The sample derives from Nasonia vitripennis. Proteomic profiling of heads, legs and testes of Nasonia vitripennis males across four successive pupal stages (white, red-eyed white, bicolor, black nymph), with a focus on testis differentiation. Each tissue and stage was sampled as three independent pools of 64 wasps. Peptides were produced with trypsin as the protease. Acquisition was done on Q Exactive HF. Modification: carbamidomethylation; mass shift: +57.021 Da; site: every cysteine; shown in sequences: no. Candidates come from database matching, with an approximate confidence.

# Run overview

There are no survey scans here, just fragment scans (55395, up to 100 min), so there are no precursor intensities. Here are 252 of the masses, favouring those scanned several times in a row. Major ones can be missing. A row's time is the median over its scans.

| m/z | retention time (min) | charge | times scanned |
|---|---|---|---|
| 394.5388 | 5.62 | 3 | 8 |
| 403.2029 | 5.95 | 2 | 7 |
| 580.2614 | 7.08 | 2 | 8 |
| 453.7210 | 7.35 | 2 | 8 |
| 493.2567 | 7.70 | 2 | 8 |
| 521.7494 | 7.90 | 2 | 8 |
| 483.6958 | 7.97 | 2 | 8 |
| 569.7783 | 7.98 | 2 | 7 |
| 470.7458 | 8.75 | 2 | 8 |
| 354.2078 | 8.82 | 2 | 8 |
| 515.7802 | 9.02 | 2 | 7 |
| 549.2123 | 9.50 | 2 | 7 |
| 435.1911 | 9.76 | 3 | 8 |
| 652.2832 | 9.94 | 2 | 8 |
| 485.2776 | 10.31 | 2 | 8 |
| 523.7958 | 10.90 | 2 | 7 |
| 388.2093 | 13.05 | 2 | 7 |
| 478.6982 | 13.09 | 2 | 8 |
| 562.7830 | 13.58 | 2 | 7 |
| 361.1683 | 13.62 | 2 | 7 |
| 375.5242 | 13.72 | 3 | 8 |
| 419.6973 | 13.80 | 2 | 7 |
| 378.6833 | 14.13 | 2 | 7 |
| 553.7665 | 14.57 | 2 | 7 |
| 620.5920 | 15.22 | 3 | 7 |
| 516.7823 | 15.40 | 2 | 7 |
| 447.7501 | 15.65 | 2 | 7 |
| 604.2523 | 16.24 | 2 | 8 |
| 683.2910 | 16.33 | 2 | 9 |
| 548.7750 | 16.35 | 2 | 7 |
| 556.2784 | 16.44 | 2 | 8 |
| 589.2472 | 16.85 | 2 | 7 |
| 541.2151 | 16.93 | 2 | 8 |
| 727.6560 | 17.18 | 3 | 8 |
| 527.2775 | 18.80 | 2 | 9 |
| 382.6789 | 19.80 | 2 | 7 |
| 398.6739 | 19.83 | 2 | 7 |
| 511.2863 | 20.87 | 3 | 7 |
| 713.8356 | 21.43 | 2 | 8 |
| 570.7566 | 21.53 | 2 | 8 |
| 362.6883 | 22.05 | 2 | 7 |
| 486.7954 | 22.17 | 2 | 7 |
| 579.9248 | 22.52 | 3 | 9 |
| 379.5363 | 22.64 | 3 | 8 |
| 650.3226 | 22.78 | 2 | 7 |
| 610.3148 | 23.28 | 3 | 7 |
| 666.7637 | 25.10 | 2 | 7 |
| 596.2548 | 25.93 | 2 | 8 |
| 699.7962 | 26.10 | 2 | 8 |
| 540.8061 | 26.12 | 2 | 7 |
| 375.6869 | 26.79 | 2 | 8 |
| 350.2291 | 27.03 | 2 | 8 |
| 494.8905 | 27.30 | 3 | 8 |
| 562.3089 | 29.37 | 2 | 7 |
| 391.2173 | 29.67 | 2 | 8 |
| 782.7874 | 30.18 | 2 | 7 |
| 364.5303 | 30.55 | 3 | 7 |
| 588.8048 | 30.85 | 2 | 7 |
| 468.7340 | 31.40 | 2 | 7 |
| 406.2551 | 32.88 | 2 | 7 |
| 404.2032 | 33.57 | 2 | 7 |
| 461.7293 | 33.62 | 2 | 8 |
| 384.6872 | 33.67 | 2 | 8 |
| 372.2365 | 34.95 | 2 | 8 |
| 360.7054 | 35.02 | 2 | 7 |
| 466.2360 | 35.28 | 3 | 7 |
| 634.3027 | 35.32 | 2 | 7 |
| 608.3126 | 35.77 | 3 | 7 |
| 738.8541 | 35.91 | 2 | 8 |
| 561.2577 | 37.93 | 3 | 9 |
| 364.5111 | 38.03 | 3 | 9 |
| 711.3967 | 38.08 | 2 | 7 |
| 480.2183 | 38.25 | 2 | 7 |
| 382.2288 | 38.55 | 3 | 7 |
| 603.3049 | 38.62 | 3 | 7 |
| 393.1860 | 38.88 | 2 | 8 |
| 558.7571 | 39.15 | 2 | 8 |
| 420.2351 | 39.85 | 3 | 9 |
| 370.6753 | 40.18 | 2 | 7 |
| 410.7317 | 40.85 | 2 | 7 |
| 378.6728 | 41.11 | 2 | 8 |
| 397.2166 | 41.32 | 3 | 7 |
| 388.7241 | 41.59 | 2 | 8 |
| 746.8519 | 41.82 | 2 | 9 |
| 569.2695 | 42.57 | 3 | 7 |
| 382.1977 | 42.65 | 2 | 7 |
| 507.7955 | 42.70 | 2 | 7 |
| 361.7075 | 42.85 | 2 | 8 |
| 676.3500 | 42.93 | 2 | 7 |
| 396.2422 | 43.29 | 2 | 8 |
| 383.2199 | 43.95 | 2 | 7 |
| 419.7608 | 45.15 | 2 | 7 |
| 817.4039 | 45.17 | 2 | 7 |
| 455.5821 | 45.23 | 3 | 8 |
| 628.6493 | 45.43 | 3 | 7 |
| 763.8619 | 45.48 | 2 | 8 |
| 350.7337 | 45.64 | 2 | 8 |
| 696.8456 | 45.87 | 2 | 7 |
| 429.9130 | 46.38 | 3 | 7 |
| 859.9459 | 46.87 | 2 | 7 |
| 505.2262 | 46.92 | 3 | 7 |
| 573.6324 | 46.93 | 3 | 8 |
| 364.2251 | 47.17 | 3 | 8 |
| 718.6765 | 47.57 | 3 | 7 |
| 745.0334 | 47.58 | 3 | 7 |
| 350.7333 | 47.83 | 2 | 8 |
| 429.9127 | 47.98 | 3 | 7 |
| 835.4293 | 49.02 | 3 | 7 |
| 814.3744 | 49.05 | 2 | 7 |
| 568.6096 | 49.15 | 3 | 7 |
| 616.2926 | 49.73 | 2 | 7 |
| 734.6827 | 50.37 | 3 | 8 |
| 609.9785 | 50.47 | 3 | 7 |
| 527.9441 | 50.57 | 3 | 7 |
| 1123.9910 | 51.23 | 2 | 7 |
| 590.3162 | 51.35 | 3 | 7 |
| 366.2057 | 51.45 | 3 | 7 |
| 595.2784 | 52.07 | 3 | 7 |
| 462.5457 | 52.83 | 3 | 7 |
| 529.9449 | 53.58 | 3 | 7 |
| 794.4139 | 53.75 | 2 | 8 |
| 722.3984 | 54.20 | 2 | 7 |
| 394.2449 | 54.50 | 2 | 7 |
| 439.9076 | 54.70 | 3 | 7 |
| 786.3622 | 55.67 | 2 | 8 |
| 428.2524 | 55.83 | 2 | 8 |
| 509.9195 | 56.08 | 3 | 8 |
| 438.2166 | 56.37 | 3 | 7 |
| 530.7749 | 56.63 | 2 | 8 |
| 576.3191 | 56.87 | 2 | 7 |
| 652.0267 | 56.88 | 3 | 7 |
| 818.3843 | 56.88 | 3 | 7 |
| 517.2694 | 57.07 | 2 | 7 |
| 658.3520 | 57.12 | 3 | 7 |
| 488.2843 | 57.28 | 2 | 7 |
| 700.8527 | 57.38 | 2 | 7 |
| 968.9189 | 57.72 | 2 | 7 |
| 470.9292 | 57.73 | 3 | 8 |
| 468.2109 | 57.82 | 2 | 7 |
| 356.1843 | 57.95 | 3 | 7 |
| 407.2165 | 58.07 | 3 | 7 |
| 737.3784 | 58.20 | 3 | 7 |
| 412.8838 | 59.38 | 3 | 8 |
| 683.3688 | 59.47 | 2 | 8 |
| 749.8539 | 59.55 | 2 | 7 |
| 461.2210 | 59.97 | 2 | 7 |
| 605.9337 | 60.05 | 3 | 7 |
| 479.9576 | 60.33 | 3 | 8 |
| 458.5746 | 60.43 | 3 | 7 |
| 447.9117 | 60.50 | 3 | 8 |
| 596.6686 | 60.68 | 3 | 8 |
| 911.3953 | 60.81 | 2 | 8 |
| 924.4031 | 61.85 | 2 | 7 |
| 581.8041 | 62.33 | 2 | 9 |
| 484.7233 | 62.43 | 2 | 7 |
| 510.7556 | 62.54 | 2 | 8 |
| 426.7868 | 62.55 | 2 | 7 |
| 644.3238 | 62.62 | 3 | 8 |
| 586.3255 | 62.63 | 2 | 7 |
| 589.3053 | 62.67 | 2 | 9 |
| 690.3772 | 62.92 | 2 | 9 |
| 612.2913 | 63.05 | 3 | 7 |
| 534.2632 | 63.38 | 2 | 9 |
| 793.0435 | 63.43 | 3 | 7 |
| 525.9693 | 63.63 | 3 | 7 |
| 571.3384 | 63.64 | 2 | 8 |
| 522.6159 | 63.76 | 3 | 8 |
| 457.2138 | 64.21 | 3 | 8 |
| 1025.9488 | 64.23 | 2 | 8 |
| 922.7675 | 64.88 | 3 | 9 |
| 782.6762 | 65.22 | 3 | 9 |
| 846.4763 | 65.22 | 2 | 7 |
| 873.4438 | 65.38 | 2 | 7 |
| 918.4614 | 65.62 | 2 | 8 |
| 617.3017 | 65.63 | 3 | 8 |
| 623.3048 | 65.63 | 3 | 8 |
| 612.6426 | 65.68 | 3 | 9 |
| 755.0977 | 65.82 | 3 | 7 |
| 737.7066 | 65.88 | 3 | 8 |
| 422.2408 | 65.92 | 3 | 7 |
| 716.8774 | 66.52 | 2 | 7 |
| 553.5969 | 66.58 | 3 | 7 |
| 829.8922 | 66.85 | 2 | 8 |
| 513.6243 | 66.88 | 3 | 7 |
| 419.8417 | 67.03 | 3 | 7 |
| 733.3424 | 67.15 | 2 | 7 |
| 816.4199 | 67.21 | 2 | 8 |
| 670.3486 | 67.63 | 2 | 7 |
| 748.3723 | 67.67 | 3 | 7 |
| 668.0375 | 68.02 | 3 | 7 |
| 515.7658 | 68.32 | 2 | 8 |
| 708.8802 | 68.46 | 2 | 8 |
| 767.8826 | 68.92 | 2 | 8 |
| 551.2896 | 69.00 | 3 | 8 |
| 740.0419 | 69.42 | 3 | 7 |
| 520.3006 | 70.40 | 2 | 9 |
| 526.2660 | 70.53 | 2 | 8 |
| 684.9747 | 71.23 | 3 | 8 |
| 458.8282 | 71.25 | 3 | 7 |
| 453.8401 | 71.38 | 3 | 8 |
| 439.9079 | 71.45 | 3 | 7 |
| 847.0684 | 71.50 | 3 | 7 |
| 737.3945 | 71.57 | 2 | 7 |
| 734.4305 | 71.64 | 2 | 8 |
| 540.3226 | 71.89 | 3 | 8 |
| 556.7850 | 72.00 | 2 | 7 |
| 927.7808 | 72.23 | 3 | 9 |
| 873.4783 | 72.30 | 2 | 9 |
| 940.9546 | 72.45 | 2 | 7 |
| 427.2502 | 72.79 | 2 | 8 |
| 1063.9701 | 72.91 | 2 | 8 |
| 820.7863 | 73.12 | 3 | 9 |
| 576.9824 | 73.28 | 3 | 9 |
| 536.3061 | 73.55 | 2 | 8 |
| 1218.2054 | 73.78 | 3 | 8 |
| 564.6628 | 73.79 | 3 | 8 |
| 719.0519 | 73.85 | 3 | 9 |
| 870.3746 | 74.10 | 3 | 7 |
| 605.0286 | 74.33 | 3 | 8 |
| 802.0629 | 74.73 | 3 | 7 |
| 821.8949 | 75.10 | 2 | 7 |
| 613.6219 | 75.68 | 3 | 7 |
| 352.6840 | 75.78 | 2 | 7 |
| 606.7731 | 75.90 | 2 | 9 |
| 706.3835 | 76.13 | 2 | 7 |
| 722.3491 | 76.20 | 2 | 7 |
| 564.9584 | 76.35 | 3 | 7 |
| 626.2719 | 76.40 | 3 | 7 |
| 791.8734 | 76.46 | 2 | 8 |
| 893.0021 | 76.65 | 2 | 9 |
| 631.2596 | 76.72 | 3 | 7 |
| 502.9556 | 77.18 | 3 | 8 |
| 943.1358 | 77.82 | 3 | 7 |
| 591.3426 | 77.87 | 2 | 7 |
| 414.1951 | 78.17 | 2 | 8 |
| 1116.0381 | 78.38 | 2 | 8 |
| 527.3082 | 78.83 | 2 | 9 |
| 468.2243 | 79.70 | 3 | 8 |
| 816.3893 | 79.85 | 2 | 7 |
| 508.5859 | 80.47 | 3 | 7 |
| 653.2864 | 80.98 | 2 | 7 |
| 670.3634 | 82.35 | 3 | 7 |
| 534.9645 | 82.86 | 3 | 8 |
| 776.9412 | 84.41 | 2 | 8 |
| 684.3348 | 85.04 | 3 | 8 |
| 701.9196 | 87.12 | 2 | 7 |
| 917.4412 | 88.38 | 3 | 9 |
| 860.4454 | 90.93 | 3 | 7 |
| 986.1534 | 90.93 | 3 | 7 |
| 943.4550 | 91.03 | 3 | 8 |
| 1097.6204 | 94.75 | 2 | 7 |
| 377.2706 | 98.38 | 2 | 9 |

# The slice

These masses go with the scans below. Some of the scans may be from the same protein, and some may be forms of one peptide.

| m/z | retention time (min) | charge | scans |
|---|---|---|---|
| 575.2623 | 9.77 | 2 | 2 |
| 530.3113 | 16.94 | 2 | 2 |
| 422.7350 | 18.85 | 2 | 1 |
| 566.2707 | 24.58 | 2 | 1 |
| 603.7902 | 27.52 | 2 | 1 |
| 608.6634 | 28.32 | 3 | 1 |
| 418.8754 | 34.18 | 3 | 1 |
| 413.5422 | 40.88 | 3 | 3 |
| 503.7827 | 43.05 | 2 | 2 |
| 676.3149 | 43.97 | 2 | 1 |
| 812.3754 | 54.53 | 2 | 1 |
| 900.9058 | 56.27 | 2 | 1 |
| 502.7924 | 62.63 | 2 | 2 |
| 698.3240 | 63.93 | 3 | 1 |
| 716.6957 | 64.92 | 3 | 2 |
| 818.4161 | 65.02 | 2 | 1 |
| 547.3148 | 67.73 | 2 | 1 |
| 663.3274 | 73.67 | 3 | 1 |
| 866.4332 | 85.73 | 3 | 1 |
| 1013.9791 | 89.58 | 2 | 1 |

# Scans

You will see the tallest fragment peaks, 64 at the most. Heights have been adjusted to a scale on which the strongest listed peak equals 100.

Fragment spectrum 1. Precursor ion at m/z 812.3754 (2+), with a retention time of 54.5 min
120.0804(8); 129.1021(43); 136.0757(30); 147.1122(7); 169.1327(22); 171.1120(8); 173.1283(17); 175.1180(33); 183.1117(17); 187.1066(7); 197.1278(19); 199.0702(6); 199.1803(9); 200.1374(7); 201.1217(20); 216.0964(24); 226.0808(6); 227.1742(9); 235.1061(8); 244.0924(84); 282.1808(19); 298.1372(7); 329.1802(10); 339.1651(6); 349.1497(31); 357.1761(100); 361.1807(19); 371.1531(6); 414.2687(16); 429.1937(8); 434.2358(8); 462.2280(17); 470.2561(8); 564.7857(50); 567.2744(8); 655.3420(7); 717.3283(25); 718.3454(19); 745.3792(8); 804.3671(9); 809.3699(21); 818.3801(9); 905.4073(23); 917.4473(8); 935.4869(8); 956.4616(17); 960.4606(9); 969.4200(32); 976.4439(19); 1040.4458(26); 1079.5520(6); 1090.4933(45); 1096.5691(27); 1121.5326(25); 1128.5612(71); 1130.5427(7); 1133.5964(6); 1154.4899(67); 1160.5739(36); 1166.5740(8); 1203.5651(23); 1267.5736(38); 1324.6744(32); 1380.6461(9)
Peak annotations: 175.1180 is y1; 216.0964 is a2; 226.0808 is b2-18; 244.0924 is b2; 329.1802 is a3; 339.1651 is b3-18; 357.1761 is b3; 361.1807 is y3; 462.2280 is y4; 470.2561 is b4; 567.2744 is b5-17; 655.3420 is b6; 745.3792 is y7-64; 809.3699 is y7; 905.4073 is y8-64; 969.4200 is y8; 976.4439 is y9-64; 1040.4458 is y9; 1090.4933 is y10-64; 1154.4899 is y10; 1267.5736 is y11; 1380.6461 is y12
Best candidate: NELLNACSM(ox)LTADR
Assignment confidence: confident, 99%

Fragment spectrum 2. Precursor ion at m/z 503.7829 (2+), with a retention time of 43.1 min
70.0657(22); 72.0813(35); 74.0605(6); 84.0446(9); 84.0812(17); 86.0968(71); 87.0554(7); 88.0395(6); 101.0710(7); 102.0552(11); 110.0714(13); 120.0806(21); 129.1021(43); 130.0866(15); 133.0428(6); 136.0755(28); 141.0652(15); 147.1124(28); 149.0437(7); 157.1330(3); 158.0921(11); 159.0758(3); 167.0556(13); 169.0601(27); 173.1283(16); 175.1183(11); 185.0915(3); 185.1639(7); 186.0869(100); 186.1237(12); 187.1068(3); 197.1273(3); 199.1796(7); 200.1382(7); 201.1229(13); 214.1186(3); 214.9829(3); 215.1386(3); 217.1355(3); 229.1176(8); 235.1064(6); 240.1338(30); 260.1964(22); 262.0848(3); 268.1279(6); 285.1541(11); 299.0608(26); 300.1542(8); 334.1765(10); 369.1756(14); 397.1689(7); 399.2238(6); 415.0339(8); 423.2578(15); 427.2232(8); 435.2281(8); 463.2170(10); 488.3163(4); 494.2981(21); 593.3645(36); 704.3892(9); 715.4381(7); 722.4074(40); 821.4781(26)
Peak annotations: 72.0813 is V immonium; 84.0446 is E-18 immonium; 84.0812 is K-17 immonium; 86.0968 is L/I immonium; 87.0554 is N immonium; 102.0552 is E immonium; 129.1021 is y1-18; 130.0866 is y1-17; 136.0755 is Y immonium; 147.1124 is y1; 158.0921 is a2; 169.0601 is b2-17; 186.0869 is b2; 186.1237 is internal NV-28; 201.1229 is internal VE-28; 214.1186 is internal NV; 229.1176 is internal VE; 235.1064 is internal AY; 260.1964 is y2; 268.1279 is b3-17; 285.1541 is b3; 300.1542 is internal EVA; 334.1765 is internal VAY; 397.1689 is b4-17; 399.2238 is internal VEVA; 423.2578 is y3; 463.2170 is internal EVAY; 494.2981 is y4; 593.3645 is y5; 722.4074 is y6; 821.4781 is y7
Best candidate: ANVEVAYLK
Assignment confidence: confident, 99%

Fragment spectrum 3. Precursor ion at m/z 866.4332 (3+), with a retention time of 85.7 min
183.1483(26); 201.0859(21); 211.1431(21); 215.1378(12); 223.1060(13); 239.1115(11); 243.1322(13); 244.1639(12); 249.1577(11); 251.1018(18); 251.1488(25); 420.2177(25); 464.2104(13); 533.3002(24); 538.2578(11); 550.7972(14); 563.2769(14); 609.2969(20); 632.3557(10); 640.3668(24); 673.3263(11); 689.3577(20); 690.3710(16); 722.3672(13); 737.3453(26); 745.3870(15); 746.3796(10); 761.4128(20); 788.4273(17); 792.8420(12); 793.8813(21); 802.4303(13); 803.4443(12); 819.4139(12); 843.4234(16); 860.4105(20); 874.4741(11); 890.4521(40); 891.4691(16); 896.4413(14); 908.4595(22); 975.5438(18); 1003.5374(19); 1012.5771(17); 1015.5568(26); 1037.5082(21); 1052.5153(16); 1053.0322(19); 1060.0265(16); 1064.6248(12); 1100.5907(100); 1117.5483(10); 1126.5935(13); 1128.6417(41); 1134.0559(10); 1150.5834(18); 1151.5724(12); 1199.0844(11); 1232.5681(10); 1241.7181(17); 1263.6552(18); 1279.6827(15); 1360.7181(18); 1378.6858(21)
Peak annotations: 223.1060 is a2; 251.1018 is b2; 420.2177 is y4; 464.2104 is b4; 533.3002 is y5; 550.7972 is y10^2; 563.2769 is b5; 745.3870 is b7-18; 746.3796 is b7-17; 761.4128 is y7; 890.4521 is y8; 1003.5374 is y9; 1100.5907 is y10; 1263.6552 is y11; 1378.6858 is y12
Best candidate: SYVNVTVQSLQDYPIEEVLSASR
Assignment confidence: fairly confident, 90%

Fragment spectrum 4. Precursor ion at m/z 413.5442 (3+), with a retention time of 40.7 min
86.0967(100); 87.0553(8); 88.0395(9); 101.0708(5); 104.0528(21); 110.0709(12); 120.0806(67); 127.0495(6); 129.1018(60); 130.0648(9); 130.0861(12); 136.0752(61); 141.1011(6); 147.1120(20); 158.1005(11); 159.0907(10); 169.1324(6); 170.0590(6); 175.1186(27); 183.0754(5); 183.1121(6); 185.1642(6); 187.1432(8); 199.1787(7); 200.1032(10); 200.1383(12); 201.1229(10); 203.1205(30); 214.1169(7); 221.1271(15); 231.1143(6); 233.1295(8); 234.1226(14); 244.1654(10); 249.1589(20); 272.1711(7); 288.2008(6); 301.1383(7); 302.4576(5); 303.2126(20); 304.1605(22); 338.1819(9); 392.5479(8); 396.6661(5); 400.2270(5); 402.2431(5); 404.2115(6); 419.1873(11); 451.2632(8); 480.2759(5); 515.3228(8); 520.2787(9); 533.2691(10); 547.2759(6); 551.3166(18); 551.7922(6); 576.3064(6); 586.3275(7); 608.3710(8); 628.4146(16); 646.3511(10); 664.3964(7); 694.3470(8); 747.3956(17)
Peak annotations: 86.0967 is L/I immonium; 87.0553 is N immonium; 88.0395 is D immonium; 104.0528 is M immonium; 120.0806 is F immonium; 175.1186 is y1; 203.1205 is a2; 231.1143 is b2; 303.2126 is y2; 400.2270 is y3-18; 533.2691 is y4; 646.3511 is y5; 747.3956 is y6
Best candidate: MVNFTIDDKR
Assignment confidence: confident, 99%

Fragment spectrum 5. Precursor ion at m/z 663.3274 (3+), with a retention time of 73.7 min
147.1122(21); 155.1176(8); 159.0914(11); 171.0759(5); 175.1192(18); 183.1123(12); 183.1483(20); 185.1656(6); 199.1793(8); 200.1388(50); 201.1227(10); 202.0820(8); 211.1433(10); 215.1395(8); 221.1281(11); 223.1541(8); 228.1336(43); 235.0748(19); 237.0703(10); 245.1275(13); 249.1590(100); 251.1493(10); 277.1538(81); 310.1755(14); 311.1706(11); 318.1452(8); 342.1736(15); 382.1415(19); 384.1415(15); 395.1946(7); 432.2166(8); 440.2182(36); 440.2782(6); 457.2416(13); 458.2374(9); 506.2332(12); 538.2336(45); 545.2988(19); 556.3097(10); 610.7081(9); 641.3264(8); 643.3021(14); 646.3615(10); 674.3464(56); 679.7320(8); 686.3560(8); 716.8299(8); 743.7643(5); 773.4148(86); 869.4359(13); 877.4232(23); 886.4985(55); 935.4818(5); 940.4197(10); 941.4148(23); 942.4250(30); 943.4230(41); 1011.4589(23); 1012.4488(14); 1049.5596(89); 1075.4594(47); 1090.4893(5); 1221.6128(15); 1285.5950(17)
Peak annotations: 175.1192 is y1; 200.1388 is a2; 228.1336 is b2; 342.1736 is b3; 506.2332 is y8-64^2; 538.2336 is y8^2; 556.3097 is b5; 643.3021 is y10^2; 716.8299 is y11^2; 1011.4589 is y8-64; 1075.4594 is y8; 1285.5950 is y10
Best candidate: NLNITFPIPDM(ox)QEHFR
Assignment confidence: fairly confident, 90%
Likely co-fragmented peptide: YLYLVELQER [z=2] - 277.1538 is b2; 432.2166 is y3; 440.2182 is b3; 545.2988 is y4; 674.3464 is y5; 773.4148 is y6; 886.4985 is y7; 1049.5596 is y8

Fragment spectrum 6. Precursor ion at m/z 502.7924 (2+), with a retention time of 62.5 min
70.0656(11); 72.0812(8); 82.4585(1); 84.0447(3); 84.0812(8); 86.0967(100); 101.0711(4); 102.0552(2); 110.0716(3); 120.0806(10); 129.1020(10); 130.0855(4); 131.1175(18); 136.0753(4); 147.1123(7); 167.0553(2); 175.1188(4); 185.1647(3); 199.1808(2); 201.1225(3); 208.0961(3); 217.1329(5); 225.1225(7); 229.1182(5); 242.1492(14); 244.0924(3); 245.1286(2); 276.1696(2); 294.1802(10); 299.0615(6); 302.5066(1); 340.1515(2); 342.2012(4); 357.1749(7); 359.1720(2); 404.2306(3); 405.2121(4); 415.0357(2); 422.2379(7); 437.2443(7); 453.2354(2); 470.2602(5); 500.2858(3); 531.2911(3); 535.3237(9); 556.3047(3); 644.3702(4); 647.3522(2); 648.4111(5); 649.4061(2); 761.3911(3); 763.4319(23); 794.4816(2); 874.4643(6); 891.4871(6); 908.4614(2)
Peak annotations: 84.0447 is Q-17 immonium; 84.0812 is K-17 immonium; 86.0967 is L/I immonium; 101.0711 is Q immonium; 120.0806 is F immonium; 129.1020 is y1-18; 130.0855 is y1-17; 147.1123 is y1; 201.1225 is internal DI-28; 225.1225 is b2-17; 229.1182 is internal DI; 242.1492 is b2; 244.0924 is internal QD; 276.1696 is y2-18; 294.1802 is y2; 340.1515 is b3-17; 342.2012 is internal DIL; 357.1749 is b3; 404.2306 is y3-18; 405.2121 is y3-17; 422.2379 is y3; 437.2443 is y7-18^2; 453.2354 is b4-17; 470.2602 is b4; 535.3237 is y4; 648.4111 is y5; 763.4319 is y6; 874.4643 is y7-17; 891.4871 is y7
Best candidate: IQDILQFK
Assignment confidence: confident, 99%

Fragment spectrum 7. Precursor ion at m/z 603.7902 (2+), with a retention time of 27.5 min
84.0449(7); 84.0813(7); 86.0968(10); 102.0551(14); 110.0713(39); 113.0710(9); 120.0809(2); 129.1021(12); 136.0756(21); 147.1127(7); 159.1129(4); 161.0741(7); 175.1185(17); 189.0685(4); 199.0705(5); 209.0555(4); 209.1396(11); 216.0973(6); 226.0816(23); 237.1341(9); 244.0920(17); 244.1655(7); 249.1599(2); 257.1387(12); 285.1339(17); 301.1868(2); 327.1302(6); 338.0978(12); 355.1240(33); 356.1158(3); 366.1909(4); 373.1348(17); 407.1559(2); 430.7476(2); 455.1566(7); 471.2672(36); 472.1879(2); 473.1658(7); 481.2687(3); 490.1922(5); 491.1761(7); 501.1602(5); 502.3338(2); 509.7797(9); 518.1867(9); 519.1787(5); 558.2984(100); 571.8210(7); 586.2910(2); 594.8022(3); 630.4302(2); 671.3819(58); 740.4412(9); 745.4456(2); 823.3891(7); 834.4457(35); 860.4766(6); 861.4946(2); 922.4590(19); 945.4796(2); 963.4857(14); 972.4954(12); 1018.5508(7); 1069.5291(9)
Peak annotations: 84.0449 is E-18 immonium; 86.0968 is L/I immonium; 102.0551 is a1; 136.0756 is Y immonium; 175.1185 is y1; 216.0973 is a2; 226.0816 is b2-18; 244.0920 is b2; 355.1240 is b3-18; 373.1348 is b3; 407.1559 is internal NEY; 471.2672 is y4; 518.1867 is b4-18; 558.2984 is y5; 671.3819 is y6; 834.4457 is y7; 945.4796 is y8-18; 963.4857 is y8
Best candidate: ENEYISPAQR
Assignment confidence: confident, 99%
Likely co-fragmented peptide: HFVSSNFSGPK [z=2] - 147.1127 is y1; 244.1655 is y2; 285.1339 is b2; 301.1868 is y3; 823.3891 is y8; 922.4590 is y9; 1069.5291 is y10

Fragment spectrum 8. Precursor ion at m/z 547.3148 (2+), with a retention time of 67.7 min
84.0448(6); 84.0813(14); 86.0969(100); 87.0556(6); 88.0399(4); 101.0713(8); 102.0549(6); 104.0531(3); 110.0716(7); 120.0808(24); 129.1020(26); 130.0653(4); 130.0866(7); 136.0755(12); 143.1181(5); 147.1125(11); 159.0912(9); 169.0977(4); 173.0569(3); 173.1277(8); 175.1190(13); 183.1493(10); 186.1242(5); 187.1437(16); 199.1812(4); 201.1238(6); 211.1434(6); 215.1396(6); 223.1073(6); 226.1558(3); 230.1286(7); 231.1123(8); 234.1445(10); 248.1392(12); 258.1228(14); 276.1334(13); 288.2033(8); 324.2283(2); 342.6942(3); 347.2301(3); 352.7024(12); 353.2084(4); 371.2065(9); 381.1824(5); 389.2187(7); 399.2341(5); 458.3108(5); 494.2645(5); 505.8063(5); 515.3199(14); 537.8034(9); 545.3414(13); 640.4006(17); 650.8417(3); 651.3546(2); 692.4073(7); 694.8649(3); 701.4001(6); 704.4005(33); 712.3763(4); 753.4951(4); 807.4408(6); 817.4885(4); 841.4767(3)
Peak annotations: 84.0448 is Q-17 immonium; 84.0813 is K-17 immonium; 86.0969 is L/I immonium; 101.0713 is a1; 104.0531 is M immonium; 120.0808 is F immonium; 129.1020 is y1-18; 130.0866 is y1-17; 147.1125 is y1; 183.1493 is internal IP-28; 211.1434 is internal IP; 234.1445 is y2; 248.1392 is a2; 258.1228 is b2-18; 276.1334 is b2; 324.2283 is internal IPL; 352.7024 is y6^2; 371.2065 is b3-18; 381.1824 is y3; 389.2187 is b3; 494.2645 is y4; 537.8034 is p-18^2; 640.4006 is y6-64; 704.4005 is y6; 817.4885 is y7
Best candidate: QFIPLLM(ox)SK picked at isotope +1
Assignment confidence: confident, 99%

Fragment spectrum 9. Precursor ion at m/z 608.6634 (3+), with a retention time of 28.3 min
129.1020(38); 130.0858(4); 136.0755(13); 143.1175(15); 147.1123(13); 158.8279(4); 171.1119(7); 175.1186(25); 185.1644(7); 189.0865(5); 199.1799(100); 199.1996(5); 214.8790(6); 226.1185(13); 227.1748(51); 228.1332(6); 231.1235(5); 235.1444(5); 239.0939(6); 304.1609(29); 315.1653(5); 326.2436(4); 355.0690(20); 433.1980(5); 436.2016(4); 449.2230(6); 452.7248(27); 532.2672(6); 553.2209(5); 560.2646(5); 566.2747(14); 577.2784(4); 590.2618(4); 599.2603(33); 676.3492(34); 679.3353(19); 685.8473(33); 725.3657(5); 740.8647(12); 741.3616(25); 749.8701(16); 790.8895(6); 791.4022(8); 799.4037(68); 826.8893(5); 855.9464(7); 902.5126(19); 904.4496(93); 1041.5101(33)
Peak annotations: 175.1186 is y1; 199.1799 is a2; 226.1185 is internal PQ; 227.1748 is b2; 228.1332 is internal VQ; 304.1609 is y2; 315.1653 is internal VQS; 326.2436 is b3; 433.1980 is y3; 452.7248 is y7^2; 532.2672 is y4; 679.3353 is y5; 685.8473 is y11^2; 740.8647 is y12-18^2; 741.3616 is y12-17^2; 749.8701 is y12^2; 790.8895 is y13-17^2; 799.4037 is y13^2; 855.9464 is y14^2; 902.5126 is b8-18; 904.4496 is y7; 1041.5101 is y8
Best candidate: IIVQSNKHPQFVEER
Assignment confidence: confident, 99%

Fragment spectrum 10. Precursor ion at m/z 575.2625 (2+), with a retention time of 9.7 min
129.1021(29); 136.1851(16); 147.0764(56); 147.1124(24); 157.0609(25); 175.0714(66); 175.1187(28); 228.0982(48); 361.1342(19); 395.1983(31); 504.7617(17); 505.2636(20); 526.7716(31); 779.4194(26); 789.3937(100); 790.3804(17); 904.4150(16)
Peak annotations: 129.1021 is y1-18; 147.0764 is a2; 147.1124 is y1; 157.0609 is b2-18; 175.0714 is b2; 228.0982 is b3-18; 361.1342 is b4; 395.1983 is y7^2; 789.3937 is y7; 904.4150 is y8
Best candidate: SSADPSHAYSK
Assignment confidence: fairly confident, 90%

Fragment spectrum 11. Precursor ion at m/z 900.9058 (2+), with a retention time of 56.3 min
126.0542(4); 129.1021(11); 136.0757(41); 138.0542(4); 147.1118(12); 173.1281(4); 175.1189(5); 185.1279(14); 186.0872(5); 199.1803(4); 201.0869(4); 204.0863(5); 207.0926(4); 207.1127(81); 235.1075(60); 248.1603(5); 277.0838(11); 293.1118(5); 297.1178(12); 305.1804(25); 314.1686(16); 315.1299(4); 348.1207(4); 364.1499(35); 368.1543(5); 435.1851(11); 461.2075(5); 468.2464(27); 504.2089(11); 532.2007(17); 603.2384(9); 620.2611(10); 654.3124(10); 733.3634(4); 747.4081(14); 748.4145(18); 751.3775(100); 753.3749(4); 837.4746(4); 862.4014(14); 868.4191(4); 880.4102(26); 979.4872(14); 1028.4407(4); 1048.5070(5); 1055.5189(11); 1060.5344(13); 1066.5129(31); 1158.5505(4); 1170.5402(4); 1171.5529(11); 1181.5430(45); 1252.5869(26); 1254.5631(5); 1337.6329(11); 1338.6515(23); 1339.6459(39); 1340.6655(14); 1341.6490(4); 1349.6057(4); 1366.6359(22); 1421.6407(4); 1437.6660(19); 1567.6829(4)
Peak annotations: 129.1021 is y1-18; 136.0757 is Y immonium; 147.1118 is y1; 186.0872 is internal AN; 201.0869 is internal EA; 207.1127 is a2; 235.1075 is b2; 248.1603 is y2; 293.1118 is internal YE; 297.1178 is internal EAN-18; 305.1804 is y3; 315.1299 is internal EAN; 364.1499 is b3; 435.1851 is b4; 468.2464 is y4; 532.2007 is b5-17; 603.2384 is b6-17; 620.2611 is b6; 654.3124 is y5; 733.3634 is y6-18; 751.3775 is y6; 862.4014 is y7-18; 880.4102 is y7; 979.4872 is y8; 1048.5070 is y9-18; 1066.5129 is y9; 1181.5430 is y10; 1252.5869 is y11; 1349.6057 is y12-17; 1366.6359 is y12; 1437.6660 is y13
Best candidate: AYEANADSVEPWYGTK
Assignment confidence: confident, 99%

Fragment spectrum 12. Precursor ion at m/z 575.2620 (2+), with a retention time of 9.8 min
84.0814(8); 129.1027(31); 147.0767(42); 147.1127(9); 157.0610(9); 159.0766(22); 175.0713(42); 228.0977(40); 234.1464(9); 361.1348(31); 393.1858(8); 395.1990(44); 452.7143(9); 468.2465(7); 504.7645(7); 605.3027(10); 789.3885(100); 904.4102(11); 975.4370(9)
Same precursor as scan 10 and at about the same time. The peaks in common include that scan's b2, b4, y1, y7, y7^2 and y8.
Peak annotations: 84.0814 is K-17 immonium; 129.1027 is y1-18; 147.0767 is a2; 147.1127 is y1; 157.0610 is b2-18; 159.0766 is internal SA; 175.0713 is b2; 228.0977 is b3-18; 234.1464 is y2; 361.1348 is b4; 393.1858 is internal PSHA; 395.1990 is y7^2; 452.7143 is y8^2; 468.2465 is y4; 605.3027 is y5; 789.3885 is y7; 904.4102 is y8; 975.4370 is y9
Best candidate: SSADPSHAYSK
Assignment confidence: confident, 99%

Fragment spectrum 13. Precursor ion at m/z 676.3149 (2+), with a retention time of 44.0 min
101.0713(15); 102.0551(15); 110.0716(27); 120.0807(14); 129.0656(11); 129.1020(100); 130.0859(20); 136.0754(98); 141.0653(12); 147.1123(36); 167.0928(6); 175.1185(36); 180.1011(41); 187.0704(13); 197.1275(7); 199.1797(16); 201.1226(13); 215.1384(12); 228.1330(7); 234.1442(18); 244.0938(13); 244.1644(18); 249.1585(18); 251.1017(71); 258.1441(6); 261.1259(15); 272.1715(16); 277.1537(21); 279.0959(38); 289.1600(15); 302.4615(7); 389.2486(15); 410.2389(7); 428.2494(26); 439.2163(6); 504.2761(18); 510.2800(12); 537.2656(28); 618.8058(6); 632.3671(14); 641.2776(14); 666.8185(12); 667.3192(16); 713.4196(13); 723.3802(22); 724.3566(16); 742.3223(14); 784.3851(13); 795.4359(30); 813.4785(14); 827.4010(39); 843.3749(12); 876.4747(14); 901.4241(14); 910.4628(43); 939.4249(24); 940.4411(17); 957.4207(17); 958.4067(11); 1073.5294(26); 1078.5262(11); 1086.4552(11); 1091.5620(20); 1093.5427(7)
Peak annotations: 136.0754 is Y immonium; 175.1185 is y1; 251.1017 is a2; 279.0959 is b2; 389.2486 is y3; 504.2761 is y4; 537.2656 is y8^2; 618.8058 is y9^2; 632.3671 is y5; 795.4359 is y6; 910.4628 is y7; 1073.5294 is y8
Best candidate: DYYDYKDTLR
Assignment confidence: confident, 99%
Likely co-fragmented peptide: ADQLRDQIENTTSDYEK [z=3] - 147.1123 is y1; 187.0704 is b2; 439.2163 is y3; 641.2776 is y5; 742.3223 is y6; 827.4010 is b7; 843.3749 is y7; 1086.4552 is y9

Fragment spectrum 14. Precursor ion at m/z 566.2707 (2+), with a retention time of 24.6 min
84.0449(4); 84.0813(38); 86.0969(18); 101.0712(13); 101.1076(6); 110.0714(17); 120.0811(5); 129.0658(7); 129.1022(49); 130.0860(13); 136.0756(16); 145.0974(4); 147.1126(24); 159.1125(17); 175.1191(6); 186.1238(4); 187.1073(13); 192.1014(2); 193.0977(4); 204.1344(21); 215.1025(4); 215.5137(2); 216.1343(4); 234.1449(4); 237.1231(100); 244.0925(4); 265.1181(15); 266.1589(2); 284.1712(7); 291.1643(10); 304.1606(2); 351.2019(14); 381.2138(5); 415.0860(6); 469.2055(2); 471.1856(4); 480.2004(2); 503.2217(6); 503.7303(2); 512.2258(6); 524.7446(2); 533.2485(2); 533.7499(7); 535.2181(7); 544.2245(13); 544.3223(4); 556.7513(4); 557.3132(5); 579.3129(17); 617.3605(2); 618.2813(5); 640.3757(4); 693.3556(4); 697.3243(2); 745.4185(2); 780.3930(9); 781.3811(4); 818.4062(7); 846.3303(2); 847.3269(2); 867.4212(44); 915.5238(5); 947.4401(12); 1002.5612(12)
Peak annotations: 84.0813 is K-17 immonium; 101.1076 is K immonium; 120.0811 is F immonium; 129.1022 is y1-18; 130.0860 is y1-17; 136.0756 is Y immonium; 147.1126 is y1; 216.1343 is y2-18; 234.1449 is y2; 237.1231 is a2; 265.1181 is b2; 381.2138 is y3; 535.2181 is b5-18; 579.3129 is y5; 693.3556 is y6; 780.3930 is y7; 867.4212 is y8
Best candidate: TYSSNPTFSK
Assignment confidence: confident, 99%

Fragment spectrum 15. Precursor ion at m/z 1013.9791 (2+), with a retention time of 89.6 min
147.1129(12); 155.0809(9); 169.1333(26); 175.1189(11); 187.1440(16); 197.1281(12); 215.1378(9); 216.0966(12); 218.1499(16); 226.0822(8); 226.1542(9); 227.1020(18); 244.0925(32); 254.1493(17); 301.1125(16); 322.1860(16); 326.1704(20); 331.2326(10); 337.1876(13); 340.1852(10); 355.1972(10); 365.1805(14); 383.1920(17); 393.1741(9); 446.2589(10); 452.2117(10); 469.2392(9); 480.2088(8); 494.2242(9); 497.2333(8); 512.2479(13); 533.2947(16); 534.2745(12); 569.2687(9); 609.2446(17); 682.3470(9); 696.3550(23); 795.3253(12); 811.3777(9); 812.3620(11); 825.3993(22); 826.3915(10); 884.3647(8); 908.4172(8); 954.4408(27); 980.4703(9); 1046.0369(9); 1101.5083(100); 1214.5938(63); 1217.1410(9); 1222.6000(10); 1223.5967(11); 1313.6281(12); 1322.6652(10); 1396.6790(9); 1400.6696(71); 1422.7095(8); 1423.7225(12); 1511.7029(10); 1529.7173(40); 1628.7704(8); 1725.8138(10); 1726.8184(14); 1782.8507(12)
Peak annotations: 147.1129 is y1; 155.0809 is internal GP; 169.1333 is internal PV-28; 197.1281 is internal PV; 216.0966 is a2; 218.1499 is y2; 226.0822 is b2-18; 244.0925 is b2; 254.1493 is internal GPV; 301.1125 is b3; 326.1704 is internal PVE; 331.2326 is y3; 383.1920 is internal EGPV; 446.2589 is y4; 469.2392 is a5; 480.2088 is b5-17; 497.2333 is b5; 512.2479 is internal PVEW; 533.2947 is y5; 609.2446 is b6-17; 696.3550 is y6; 795.3253 is b7-17; 812.3620 is b7; 825.3993 is y7; 908.4172 is b8-17; 954.4408 is y8; 1101.5083 is y9; 1214.5938 is y10; 1400.6696 is y11; 1511.7029 is y12-18; 1529.7173 is y12; 1628.7704 is y13; 1725.8138 is y14; 1726.8184 is y14+i; 1782.8507 is y15
Best candidate: NEGPVEWIFEEYSDIAK picked at isotope +1
Assignment confidence: confident, 99%

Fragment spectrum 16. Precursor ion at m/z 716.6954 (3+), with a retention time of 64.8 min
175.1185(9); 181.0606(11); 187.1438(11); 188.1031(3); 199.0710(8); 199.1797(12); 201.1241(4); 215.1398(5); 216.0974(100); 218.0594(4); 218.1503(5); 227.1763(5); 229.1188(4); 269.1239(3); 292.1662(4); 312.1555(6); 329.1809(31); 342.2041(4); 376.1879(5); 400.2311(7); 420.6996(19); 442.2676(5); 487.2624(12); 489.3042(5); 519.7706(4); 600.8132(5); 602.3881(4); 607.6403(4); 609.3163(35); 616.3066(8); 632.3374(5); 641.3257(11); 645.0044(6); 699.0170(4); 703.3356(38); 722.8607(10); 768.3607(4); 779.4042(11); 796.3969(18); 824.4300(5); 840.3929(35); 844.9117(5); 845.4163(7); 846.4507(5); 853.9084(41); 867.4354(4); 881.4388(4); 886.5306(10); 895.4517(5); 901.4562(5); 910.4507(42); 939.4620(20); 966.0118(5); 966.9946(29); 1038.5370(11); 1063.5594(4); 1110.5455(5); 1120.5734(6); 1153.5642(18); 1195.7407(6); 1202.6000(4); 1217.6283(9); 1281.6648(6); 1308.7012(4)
Peak annotations: 175.1185 is y1; 188.1031 is a2; 199.0710 is b2-17; 199.1797 is internal II-28; 201.1241 is internal ID-28; 216.0974 is b2; 227.1763 is internal II; 229.1188 is internal ID; 292.1662 is internal YK; 312.1555 is b3-17; 329.1809 is b3; 342.2041 is internal IID; 376.1879 is internal IDF; 400.2311 is y3; 420.6996 is y7^2; 442.2676 is b4; 487.2624 is y4; 519.7706 is y9^2; 616.3066 is y5; 641.3257 is y11^2; 703.3356 is y6; 722.8607 is y12^2; 796.3969 is y13^2; 840.3929 is y7; 844.9117 is y14-18^2; 845.4163 is y14-18^2+i; 853.9084 is y14^2; 867.4354 is b7; 901.4562 is y15-18^2; 910.4507 is y15^2; 939.4620 is y8; 966.9946 is y16^2; 1038.5370 is y9; 1110.5455 is b9; 1153.5642 is y10; 1281.6648 is y11; 1308.7012 is b11
Best candidate: SQIIDFYKDVVHSESPQR
Assignment confidence: confident, 99%

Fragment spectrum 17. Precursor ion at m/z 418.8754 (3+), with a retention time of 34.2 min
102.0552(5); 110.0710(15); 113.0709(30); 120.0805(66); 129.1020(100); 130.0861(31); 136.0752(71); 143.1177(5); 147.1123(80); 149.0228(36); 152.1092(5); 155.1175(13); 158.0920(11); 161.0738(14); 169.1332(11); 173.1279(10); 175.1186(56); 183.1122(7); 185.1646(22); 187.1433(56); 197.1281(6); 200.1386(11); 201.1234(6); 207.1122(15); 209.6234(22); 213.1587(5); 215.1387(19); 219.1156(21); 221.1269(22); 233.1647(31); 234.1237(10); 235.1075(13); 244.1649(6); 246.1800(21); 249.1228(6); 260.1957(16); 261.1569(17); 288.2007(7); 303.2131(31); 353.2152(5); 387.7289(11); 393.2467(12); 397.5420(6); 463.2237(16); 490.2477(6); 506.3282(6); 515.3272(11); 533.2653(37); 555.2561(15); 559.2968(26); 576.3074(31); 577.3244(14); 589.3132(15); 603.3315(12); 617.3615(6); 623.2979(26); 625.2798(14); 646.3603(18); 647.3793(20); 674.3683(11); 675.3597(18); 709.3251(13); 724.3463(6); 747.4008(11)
Compared with scan 4, this peptide measures about 15.99 Da heavier. The peaks in common include that scan's y1, y2, y4 and y6.
Peak annotations: 120.0805 is F immonium; 152.1092 is y2^2; 158.0920 is y1-17; 175.1186 is y1; 183.1122 is b2-64; 209.6234 is y3^2; 219.1156 is a2; 303.2131 is y2; 397.5420 is p-64^3; 533.2653 is y4; 747.4008 is y6
Best candidate: M(ox)VNFTIDDKR
Assignment confidence: confident, 99%

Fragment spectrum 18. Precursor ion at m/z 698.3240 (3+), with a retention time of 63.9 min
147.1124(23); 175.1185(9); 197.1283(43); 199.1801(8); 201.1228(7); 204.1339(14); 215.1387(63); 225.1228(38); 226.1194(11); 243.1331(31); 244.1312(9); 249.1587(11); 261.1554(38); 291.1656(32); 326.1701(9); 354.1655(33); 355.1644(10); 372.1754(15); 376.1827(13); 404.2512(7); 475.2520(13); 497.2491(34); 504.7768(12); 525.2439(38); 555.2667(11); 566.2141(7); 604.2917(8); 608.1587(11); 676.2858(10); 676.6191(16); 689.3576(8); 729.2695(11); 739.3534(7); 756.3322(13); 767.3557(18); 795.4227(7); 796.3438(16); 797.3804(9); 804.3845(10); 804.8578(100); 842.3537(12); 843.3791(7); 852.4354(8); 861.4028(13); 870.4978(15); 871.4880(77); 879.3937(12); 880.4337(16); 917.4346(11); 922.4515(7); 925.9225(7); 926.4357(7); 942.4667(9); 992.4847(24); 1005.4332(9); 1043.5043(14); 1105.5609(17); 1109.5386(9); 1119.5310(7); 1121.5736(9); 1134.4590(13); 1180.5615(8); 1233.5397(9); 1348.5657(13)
Peak annotations: 147.1124 is y1; 215.1387 is a2; 225.1228 is b2-18; 243.1331 is b2; 244.1312 is y2-17; 261.1554 is y2; 354.1655 is b3-18; 372.1754 is b3; 376.1827 is y3; 475.2520 is y4; 566.2141 is internal PNGCH; 604.2917 is y5; 756.3322 is y12^2; 767.3557 is y6; 796.3438 is y13-17^2; 804.8578 is y13^2; 861.4028 is y14^2; 880.4337 is y7; 925.9225 is y15^2; 1043.5043 is y8; 1180.5615 is y9
Best candidate: ELELPNGCHYLYEVDNK
Assignment confidence: confident, 99%

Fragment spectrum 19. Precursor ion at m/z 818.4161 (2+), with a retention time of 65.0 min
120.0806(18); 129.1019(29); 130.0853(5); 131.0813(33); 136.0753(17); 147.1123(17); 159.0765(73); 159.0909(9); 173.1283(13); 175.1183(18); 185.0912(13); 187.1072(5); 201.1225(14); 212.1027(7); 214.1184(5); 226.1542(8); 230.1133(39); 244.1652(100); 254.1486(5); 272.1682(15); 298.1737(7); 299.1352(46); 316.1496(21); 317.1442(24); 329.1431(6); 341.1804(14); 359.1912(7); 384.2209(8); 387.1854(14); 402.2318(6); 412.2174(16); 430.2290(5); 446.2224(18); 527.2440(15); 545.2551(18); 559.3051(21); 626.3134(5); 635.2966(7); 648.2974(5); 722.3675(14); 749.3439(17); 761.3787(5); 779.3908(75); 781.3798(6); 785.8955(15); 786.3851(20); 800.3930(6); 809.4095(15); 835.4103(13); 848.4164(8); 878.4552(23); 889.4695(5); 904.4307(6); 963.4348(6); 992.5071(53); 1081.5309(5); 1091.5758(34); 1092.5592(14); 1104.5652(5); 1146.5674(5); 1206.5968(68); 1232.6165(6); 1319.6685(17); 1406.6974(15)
Peak annotations: 129.1019 is y1-18; 130.0853 is y1-17; 131.0813 is a2; 136.0753 is Y immonium; 147.1123 is y1; 159.0765 is b2; 173.1283 is internal SL-28; 201.1225 is internal SL; 212.1027 is b3-18; 214.1184 is internal VN; 226.1542 is y2-18; 230.1133 is b3; 244.1652 is y2; 299.1352 is b4-18; 316.1496 is internal SLD; 317.1442 is b4; 329.1431 is internal DVN; 341.1804 is y3-18; 359.1912 is y3; 387.1854 is internal ASLD; 402.2318 is a5; 412.2174 is b5-18; 430.2290 is b5; 446.2224 is y4; 527.2440 is b6-18; 545.2551 is b6; 559.3051 is y5; 626.3134 is b7-18; 722.3675 is y6; 761.3787 is y7-18; 779.3908 is y7; 809.4095 is p-18^2; 878.4552 is y8; 992.5071 is y9; 1091.5758 is y10; 1206.5968 is y11; 1319.6685 is y12; 1406.6974 is y13
Best candidate: SAASLDVNVGYLSDPK
Assignment confidence: confident, 99%

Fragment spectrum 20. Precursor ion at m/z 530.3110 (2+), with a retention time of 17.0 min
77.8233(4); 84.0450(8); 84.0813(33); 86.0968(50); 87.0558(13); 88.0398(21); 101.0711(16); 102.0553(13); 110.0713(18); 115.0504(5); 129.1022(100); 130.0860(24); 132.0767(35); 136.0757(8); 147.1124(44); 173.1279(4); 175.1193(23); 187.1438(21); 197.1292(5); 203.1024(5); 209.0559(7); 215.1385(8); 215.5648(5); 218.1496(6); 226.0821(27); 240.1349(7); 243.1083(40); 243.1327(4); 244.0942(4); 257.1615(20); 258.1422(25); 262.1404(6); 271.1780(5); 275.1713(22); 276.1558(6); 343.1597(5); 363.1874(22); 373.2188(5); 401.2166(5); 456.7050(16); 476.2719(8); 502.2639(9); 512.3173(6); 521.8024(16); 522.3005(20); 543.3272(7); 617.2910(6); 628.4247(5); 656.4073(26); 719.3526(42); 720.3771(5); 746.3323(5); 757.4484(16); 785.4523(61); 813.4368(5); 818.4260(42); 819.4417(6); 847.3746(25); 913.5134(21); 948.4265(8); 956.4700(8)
Peak annotations: no ion series assigned
Best candidate: not identified

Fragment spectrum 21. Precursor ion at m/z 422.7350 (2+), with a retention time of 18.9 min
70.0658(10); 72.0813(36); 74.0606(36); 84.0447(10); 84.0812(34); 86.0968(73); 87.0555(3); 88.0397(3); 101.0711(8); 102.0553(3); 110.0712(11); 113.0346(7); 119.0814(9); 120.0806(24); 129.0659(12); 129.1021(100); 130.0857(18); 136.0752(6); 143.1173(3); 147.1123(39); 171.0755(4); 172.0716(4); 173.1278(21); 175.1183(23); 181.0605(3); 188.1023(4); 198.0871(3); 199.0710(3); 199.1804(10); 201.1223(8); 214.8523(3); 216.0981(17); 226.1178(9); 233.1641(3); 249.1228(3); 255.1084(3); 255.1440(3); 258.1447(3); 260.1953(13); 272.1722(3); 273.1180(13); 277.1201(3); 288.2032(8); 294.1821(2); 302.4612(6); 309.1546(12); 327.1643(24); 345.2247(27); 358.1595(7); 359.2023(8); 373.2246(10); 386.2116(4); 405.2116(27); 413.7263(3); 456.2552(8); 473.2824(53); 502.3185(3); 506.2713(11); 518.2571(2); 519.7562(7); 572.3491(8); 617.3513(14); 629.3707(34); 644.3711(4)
Peak annotations: 72.0813 is V immonium; 74.0606 is a1; 84.0447 is Q-17 immonium; 86.0968 is L/I immonium; 87.0555 is N immonium; 101.0711 is Q immonium; 175.1183 is y1; 188.1023 is a2; 198.0871 is b2-18; 199.0710 is b2-17; 216.0981 is b2; 255.1084 is b3-18; 273.1180 is b3; 288.2032 is y2; 345.2247 is y3; 413.7263 is p-18^2; 456.2552 is y4-17; 473.2824 is y4; 572.3491 is y5; 629.3707 is y6
Best candidate: TNGVQGLR
Assignment confidence: confident, 99%

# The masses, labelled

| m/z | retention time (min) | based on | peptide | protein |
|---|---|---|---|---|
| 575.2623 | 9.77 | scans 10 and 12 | SSADPSHAYSK | Insulin-degrading enzyme (A0A7M7PZX8) |
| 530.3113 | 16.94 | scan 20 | unassigned | - |
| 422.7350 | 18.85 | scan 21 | TNGVQGLR | Insulin-degrading enzyme (A0A7M7PZX8) |
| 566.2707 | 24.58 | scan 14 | TYSSNPTFSK | EndoU domain-containing protein (A0A7M7G8R8) |
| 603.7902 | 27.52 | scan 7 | ENEYISPAQR | EndoU domain-containing protein (A0A7M7G8R8) |
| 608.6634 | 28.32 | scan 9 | IIVQSNKHPQFVEER | Insulin-degrading enzyme (A0A7M7PZX8) |
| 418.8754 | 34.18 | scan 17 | M(ox)VNFTIDDKR | Insulin-degrading enzyme (A0A7M7PZX8) |
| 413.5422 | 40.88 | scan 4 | MVNFTIDDKR | Insulin-degrading enzyme (A0A7M7PZX8) |
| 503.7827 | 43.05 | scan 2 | ANVEVAYLK | Insulin-degrading enzyme (A0A7M7PZX8) |
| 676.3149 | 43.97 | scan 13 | DYYDYKDTLR | EndoU domain-containing protein (A0A7M7G8R8) |
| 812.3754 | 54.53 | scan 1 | NELLNACSM(ox)LTADR | Insulin-degrading enzyme (A0A7M7PZX8) |
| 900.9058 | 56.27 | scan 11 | AYEANADSVEPWYGTK | Insulin-degrading enzyme (A0A7M7PZX8) |
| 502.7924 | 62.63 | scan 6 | IQDILQFK | Insulin-degrading enzyme (A0A7M7PZX8) |
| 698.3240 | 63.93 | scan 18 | ELELPNGCHYLYEVDNK | Insulin-degrading enzyme (A0A7M7PZX8) |
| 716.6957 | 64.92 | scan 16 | SQIIDFYKDVVHSESPQR | Insulin-degrading enzyme (A0A7M7PZX8) |
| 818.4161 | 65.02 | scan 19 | SAASLDVNVGYLSDPK | Insulin-degrading enzyme (A0A7M7PZX8) |
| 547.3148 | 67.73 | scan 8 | QFIPLLM(ox)SK picked at isotope +1 | Insulin-degrading enzyme (A0A7M7PZX8) |
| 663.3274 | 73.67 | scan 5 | NLNITFPIPDM(ox)QEHFR | Insulin-degrading enzyme (A0A7M7PZX8) |
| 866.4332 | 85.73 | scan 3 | SYVNVTVQSLQDYPIEEVLSASR | Insulin-degrading enzyme (A0A7M7PZX8) |
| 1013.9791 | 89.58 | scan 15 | NEGPVEWIFEEYSDIAK picked at isotope +1 | Insulin-degrading enzyme (A0A7M7PZX8) |

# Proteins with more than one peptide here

- Scans 1, 2, 3, 4, 5, 6, 8, 9, 10, 11, 12, 15, 16, 17, 18, 19 and 21: 15 peptides of Insulin-degrading enzyme (A0A7M7PZX8). These scans cover residues 74-89, 195-205, 300-315, 391-407, 420-442, 472-487, 636-645, 685-698, 701-709, 756-772, 828-850, 909-917, 922-939 and 983-990 of its 1016 residues.
- Scans 7, 13 and 14: 3 peptides of EndoU domain-containing protein (A0A7M7G8R8). These scans cover residues 371-380, 458-467 and 499-508 of its 649 residues.